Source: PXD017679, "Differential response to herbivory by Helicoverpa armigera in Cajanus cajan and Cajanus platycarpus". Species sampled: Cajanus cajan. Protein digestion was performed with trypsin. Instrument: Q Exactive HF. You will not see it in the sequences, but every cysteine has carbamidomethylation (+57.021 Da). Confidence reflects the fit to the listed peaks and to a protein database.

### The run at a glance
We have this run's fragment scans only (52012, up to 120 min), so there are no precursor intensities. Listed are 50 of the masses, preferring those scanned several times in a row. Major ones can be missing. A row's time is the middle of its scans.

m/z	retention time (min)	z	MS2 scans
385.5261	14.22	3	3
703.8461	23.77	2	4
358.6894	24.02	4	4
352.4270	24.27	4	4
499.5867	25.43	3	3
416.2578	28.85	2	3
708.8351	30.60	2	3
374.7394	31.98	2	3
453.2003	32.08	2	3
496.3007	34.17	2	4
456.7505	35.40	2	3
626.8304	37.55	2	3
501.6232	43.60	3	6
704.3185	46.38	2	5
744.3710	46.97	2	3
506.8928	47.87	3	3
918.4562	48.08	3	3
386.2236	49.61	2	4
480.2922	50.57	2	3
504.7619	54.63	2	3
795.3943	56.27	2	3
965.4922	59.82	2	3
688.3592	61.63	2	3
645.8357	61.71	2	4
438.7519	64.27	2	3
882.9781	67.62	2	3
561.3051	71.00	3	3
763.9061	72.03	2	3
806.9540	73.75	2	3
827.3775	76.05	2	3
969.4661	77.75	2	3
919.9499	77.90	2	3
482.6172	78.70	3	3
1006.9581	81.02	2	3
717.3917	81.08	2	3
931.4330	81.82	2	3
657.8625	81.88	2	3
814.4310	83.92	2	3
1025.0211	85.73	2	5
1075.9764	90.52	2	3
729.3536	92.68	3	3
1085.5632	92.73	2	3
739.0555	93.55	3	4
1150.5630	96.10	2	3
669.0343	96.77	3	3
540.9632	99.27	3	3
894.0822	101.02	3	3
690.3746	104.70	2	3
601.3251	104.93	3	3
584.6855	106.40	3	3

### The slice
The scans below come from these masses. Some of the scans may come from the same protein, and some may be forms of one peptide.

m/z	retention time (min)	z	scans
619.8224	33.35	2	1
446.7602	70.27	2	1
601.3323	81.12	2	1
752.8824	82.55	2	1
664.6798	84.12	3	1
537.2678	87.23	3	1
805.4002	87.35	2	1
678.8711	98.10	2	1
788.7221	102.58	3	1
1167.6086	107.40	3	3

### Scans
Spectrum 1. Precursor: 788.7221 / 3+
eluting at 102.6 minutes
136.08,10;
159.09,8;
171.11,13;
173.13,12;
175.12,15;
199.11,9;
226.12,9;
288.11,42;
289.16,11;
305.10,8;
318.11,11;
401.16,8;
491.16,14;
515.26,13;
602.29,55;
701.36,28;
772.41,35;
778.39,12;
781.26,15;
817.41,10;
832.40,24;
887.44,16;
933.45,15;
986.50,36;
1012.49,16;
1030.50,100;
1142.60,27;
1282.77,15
Potential peptides:
* VGIFDADVYGPSLPTMVSPENR (good, 90%)
Protein: Fe-S cluster assembly factor HCF101, chloroplastic (KK1_028933, A0A151S3B4)
Fragment assignments: 1030.50 y(9), 602.29 y(5), 701.36 y(6), 832.40 y(7), 1012.49 y(9)-H2O, 175.12 y(1), 933.45 y(8), 515.26 y(4), 171.11 internal GI, 289.16 y(2), 136.08 immonium Y, 817.41 b(8), 199.11 internal PT, 401.16 internal DADV

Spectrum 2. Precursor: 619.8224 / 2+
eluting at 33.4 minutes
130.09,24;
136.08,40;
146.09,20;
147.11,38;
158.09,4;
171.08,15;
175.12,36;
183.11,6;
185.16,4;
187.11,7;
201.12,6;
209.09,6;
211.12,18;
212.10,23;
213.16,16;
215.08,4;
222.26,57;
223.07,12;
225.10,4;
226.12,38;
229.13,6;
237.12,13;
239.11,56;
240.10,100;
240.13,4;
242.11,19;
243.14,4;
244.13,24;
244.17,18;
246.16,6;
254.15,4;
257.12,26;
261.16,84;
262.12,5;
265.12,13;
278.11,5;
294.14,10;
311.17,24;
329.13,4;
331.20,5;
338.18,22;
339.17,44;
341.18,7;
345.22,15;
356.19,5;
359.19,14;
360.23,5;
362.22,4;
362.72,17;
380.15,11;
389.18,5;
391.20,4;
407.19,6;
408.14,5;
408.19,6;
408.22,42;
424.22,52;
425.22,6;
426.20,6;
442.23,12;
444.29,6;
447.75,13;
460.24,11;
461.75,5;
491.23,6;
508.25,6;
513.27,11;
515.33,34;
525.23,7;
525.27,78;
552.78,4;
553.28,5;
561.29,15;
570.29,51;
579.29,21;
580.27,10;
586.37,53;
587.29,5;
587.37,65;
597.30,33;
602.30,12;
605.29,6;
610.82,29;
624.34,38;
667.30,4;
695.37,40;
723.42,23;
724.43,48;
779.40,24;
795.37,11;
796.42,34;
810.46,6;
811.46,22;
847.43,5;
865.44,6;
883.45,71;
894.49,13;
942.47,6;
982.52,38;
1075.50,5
Potential peptides:
* QQVSTAVTYNK (firm, 99%)
Protein: Fe-S cluster assembly factor HCF101, chloroplastic (KK1_028933, A0A151S3B4)
Fragment assignments: 240.10 b(2)-NH3, 261.16 y(2), 525.27 y(4), 883.45 y(8), 239.11 b(2)-H2O, 424.22 y(3), 339.17 b(3)-NH3, 136.08 immonium Y, 695.37 y(6), 147.11 y(1), 624.34 y(5), 982.52 y(9), 796.42 y(7), 597.30 b(6)-H2O, 610.82 parent-H2O++, 257.12 b(2), 244.13 y(2)-NH3, 130.09 y(1)-NH3, 338.18 b(3)-H2O, 359.19 internal VSTA, 265.12 internal TY, 237.12 internal TY-CO, 442.23 y(8)++, 187.11 internal VS, 183.11 internal VT-H2O, 508.25 y(4)-NH3, 425.22 b(4)-H2O, 201.12 internal VT, 865.44 y(8)-H2O, 426.20 b(4)-NH3, 229.13 a(2), 407.19 y(3)-NH3, 356.19 b(3), 1075.50 b(10)-NH3, 278.11 internal YN, 243.14 y(2)-H2O

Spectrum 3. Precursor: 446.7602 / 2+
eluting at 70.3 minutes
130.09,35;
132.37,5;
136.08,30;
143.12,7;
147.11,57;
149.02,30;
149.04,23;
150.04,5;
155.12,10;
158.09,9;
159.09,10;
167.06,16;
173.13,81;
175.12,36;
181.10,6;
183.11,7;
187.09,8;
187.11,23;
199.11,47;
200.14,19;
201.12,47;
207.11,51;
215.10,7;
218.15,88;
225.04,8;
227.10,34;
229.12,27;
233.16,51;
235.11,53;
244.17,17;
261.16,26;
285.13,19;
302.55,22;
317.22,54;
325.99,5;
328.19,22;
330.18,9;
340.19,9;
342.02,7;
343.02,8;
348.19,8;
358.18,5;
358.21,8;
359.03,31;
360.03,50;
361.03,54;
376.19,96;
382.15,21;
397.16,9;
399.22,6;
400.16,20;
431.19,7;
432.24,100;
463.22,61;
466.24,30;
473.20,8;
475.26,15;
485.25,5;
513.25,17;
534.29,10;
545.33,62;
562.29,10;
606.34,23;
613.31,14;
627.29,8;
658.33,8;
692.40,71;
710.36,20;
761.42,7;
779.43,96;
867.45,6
Potential peptides:
* LSFIDVAK (firm, 99%)
Protein: Fe-S cluster assembly factor HCF101, chloroplastic (KK1_028933, A0A151S3B4)
Fragment assignments: 432.24 y(4), 376.19 internal FID, 779.43 y(7), 218.15 y(2), 173.13 a(2), 692.40 y(6), 545.33 y(5), 463.22 internal SFID, 147.11 y(1), 317.22 y(3), 201.12 b(2), 130.09 y(1)-NH3, 328.19 internal IDV, 200.14 y(2)-H2O, 475.26 internal FIDV, 330.18 b(3)-H2O, 348.19 b(3), 183.11 b(2)-H2O, 761.42 y(7)-H2O, 399.22 internal IDVA

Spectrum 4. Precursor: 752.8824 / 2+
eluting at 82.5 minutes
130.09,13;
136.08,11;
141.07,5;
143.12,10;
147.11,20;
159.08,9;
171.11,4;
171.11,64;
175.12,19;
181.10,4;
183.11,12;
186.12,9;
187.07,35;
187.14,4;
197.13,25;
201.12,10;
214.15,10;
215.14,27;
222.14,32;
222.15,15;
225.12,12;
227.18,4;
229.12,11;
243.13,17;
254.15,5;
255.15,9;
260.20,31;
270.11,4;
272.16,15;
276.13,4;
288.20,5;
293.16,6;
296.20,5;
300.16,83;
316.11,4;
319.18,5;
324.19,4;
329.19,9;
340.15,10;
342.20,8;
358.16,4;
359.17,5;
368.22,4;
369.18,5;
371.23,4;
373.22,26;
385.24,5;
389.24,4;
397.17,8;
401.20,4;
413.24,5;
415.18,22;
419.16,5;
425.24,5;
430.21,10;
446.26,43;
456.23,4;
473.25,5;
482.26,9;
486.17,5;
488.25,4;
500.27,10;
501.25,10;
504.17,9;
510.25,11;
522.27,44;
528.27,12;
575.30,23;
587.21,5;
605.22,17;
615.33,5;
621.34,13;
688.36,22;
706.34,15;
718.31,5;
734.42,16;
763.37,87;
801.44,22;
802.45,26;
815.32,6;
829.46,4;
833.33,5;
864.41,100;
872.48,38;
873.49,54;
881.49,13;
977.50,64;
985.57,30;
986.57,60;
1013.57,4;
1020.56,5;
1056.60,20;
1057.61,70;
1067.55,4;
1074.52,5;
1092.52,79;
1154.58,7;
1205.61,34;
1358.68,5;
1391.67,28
Potential peptides:
* IGELDLTGMEGEIK (firm, 99%)
Protein: Ferredoxin-thioredoxin reductase, variable chain (KK1_044109, A0A151QX41)
Fragment assignments: 864.41 y(8), 763.37 y(7), 300.16 b(3), 1092.52 y(10), 171.11 b(2), 977.50 y(9), 446.26 y(4), 187.07 internal GE, 1205.61 y(11), 260.20 y(2), 1391.67 y(13), 215.14 internal LT, 197.13 internal LT-H2O, 575.30 y(5), 415.18 internal GELD, 147.11 y(1), 243.13 internal EL, 706.34 y(6), 272.16 a(3), 130.09 y(1)-NH3, 528.27 b(5), 225.12 internal EL-H2O, 510.25 b(5)-H2O, 229.12 internal LD, 143.12 a(2), 500.27 a(5), 201.12 internal LD-CO, 340.15 internal ELD-H2O, 159.08 internal TG, 342.20 internal LDL, 141.07 internal TG-H2O, 1074.52 y(10)-H2O, 419.16 internal TGME, 385.24 a(4), 413.24 b(4), 371.23 y(3)-H2O, 316.11 internal EGE, 187.14 internal LT-CO, 358.16 internal ELD, 389.24 y(3)

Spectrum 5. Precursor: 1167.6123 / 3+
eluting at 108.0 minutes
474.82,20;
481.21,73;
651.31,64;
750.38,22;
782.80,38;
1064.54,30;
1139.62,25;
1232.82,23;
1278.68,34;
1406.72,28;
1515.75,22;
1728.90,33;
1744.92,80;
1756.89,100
Potential peptides:
* VTMSAQPARPIYAEQLPAGLQTISNIVAVSSCK (good, 90%)
Protein: Fe-S cluster assembly factor HCF101, chloroplastic (KK1_028933, A0A151S3B4)
Fragment assignments: 1756.89 b(16), 1744.92 y(17), 481.21 y(4), 651.31 y(6), 1278.68 y(12), 1728.90 a(16), 1064.54 y(10), 1406.72 y(13), 1515.75 b(14), 750.38 y(7)

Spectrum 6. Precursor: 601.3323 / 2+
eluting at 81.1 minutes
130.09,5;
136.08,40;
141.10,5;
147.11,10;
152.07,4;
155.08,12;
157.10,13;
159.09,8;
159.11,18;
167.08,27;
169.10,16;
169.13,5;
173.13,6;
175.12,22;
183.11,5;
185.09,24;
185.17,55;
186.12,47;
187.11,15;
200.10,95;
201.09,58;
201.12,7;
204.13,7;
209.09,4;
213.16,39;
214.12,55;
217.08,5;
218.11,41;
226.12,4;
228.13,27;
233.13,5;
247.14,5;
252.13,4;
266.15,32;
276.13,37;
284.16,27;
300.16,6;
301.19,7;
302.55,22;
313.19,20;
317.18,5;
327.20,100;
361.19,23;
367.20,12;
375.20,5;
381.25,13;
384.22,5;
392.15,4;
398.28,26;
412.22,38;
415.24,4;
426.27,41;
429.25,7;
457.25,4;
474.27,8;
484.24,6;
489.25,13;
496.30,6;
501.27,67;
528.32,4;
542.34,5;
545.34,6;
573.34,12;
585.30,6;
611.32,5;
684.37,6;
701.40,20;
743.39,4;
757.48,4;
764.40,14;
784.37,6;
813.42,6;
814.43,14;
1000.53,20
Potential peptides:
* LVNVFQPSVQA (firm, 99%)
Protein: Fe-S cluster assembly factor HCF101, chloroplastic (KK1_028933, A0A151S3B4)
Fragment assignments: 327.20 b(3), 200.10 y(2)-H2O, 501.27 y(5), 201.09 y(2)-NH3, 185.17 a(2), 426.27 b(4), 218.11 y(2), 213.16 b(2), 412.22 internal QPSV, 266.15 internal PSV-H2O, 284.16 internal PSV, 398.28 a(4), 361.19 internal NVF, 701.40 b(6), 313.19 internal VNV, 489.25 internal NVFQ, 573.34 b(5), 300.16 y(3)-NH3, 684.37 b(6)-NH3, 545.34 a(5), 484.24 y(5)-NH3, 611.32 y(6)-H2O, 317.18 y(3), 375.20 internal VFQ

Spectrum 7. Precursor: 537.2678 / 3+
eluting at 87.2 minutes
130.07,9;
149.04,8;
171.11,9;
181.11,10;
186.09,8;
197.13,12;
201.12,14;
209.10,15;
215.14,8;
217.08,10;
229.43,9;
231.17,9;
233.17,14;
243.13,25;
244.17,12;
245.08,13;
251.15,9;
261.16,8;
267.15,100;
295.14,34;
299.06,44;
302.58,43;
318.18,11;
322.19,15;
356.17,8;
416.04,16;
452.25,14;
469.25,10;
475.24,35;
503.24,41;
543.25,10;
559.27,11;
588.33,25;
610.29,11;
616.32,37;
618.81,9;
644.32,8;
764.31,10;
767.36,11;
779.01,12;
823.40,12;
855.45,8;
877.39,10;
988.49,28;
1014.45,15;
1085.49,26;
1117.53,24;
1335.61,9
Potential peptides:
* FFAHLKEDEFDLV (firm, 99%)
Protein: Ferredoxin-thioredoxin reductase, variable chain (KK1_044109, A0A151QX41)
Fragment assignments: 267.15 a(2), 503.24 b(4), 616.32 b(5), 475.24 a(4), 295.14 b(2), 988.49 b(8), 588.33 a(5), 1117.53 b(9), 322.19 internal AHL, 559.27 b(9)++, 469.25 internal FAHL, 231.17 y(2), 855.45 b(7)-H2O, 356.17 internal FAH

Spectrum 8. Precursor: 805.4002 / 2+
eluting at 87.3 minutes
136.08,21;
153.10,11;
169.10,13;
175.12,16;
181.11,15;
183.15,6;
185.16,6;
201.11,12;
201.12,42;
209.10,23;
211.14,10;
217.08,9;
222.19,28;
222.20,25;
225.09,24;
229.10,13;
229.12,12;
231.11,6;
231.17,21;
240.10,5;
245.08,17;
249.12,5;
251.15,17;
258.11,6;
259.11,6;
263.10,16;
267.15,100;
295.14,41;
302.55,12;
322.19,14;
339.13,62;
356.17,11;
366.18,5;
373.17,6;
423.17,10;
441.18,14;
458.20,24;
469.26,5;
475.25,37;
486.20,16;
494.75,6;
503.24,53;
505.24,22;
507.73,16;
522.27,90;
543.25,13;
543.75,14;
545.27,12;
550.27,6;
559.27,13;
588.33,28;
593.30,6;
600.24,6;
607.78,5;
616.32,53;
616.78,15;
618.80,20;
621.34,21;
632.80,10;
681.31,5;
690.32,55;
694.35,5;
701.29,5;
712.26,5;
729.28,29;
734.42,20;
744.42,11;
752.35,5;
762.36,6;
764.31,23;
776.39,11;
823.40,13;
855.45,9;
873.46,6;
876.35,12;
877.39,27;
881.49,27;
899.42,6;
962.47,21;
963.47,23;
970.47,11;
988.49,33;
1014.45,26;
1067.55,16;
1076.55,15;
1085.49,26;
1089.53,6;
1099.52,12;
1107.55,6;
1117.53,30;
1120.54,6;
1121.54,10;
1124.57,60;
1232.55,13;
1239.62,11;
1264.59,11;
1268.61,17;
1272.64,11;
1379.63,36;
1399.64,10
The same neutral mass as scan 7, at another charge and at about the same time. The peaks in common include that scan's b(2), b(4), b(5), b(8), b(9), b(9)++ and y(2).
Potential peptides:
* FFAHLKEDEFDLV (firm, 99%)
Protein: Ferredoxin-thioredoxin reductase, variable chain (KK1_044109, A0A151QX41)
Fragment assignments: 267.15 a(2), 690.32 b(11)++, 616.32 b(5), 503.24 b(4), 295.14 b(2), 475.25 a(4), 1379.63 b(11), 988.49 b(8), 1117.53 b(9), 588.33 a(5), 231.17 y(2), 322.19 internal AHL, 559.27 b(9)++, 1099.52 b(9)-H2O, 545.27 y(9)-H2O++, 744.42 b(6), 1264.59 b(10), 970.47 b(8)-H2O, 356.17 internal FAH, 632.80 b(10)++, 855.45 b(7)-H2O, 1089.53 a(9), 873.46 b(7), 494.75 b(8)++, 550.27 b(9)-H2O++, 373.17 internal KED, 1107.55 y(9), 681.31 b(11)-H2O++, 366.18 b(3), 469.26 internal FAHL

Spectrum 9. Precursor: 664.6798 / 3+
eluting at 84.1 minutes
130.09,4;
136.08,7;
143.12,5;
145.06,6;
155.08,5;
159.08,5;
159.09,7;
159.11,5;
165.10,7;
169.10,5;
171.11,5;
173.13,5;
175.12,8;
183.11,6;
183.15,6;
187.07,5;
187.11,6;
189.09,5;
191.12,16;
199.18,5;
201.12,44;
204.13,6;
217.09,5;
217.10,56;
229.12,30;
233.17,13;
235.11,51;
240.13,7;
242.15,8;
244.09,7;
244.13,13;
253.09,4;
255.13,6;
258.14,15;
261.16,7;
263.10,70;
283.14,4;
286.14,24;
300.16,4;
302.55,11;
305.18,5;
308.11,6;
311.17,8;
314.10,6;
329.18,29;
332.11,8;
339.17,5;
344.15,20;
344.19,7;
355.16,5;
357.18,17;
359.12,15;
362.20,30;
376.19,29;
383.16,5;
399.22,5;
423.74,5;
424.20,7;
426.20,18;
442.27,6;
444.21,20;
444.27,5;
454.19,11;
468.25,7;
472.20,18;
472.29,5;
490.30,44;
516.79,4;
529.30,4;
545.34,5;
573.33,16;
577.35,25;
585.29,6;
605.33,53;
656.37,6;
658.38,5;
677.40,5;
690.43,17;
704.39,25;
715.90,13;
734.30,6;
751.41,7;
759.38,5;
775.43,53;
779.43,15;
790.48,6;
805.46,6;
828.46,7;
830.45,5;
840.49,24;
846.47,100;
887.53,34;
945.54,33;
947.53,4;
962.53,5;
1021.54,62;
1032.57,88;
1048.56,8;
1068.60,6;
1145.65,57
Potential peptides: no confident match

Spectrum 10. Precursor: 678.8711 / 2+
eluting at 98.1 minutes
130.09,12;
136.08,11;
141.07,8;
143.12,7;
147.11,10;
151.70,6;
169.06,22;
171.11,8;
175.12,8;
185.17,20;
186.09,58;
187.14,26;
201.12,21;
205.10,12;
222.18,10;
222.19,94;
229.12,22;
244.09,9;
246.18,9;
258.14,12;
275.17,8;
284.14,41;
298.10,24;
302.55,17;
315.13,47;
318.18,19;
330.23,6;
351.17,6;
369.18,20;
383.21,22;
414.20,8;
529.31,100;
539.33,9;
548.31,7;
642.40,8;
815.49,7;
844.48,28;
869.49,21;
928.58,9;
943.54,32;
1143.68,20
Potential peptides:
* ANEVVAMLPWVK (firm, 99%)
Protein: Fe-S cluster assembly factor HCF101, chloroplastic (KK1_028933, A0A151S3B4)
Fragment assignments: 529.31 y(4), 186.09 b(2), 315.13 b(3), 284.14 internal PW, 943.54 y(8), 844.48 y(7), 298.10 b(3)-NH3, 383.21 internal PWV, 169.06 b(2)-NH3, 229.12 internal EV, 201.12 internal EV-CO, 130.09 y(1)-NH3, 147.11 y(1), 246.18 y(2), 244.09 internal NE, 642.40 y(5), 171.11 internal VA, 414.20 b(4), 143.12 internal VA-CO

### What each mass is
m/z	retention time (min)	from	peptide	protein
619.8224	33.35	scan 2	QQVSTAVTYNK	Fe-S cluster assembly factor HCF101, chloroplastic (A0A151S3B4)
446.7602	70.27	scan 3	LSFIDVAK	Fe-S cluster assembly factor HCF101, chloroplastic (A0A151S3B4)
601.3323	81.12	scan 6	LVNVFQPSVQA	Fe-S cluster assembly factor HCF101, chloroplastic (A0A151S3B4)
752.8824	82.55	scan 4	IGELDLTGMEGEIK	Ferredoxin-thioredoxin reductase, variable chain (A0A151QX41)
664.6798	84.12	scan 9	not assigned	-
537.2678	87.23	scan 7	FFAHLKEDEFDLV	Ferredoxin-thioredoxin reductase, variable chain (A0A151QX41)
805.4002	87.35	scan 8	FFAHLKEDEFDLV	Ferredoxin-thioredoxin reductase, variable chain (A0A151QX41)
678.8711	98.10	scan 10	ANEVVAMLPWVK	Fe-S cluster assembly factor HCF101, chloroplastic (A0A151S3B4)
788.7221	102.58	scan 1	VGIFDADVYGPSLPTMVSPENR	Fe-S cluster assembly factor HCF101, chloroplastic (A0A151S3B4)
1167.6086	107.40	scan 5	VTMSAQPARPIYAEQLPAGLQTISNIVAVSSCK	Fe-S cluster assembly factor HCF101, chloroplastic (A0A151S3B4)

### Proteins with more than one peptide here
- Scans 1, 2, 3, 5, 6 and 10: 6 peptides of Fe-S cluster assembly factor HCF101, chloroplastic (KK1_028933, A0A151S3B4). These scans cover residues 138-149, 153-185, 208-229, 320-327, 405-415 and 502-512 of its 512 residues.
- Scans 4, 7 and 8: 2 peptides of Ferredoxin-thioredoxin reductase, variable chain (KK1_044109, A0A151QX41). These scans cover residues 85-98 and 131-143 of its 143 residues.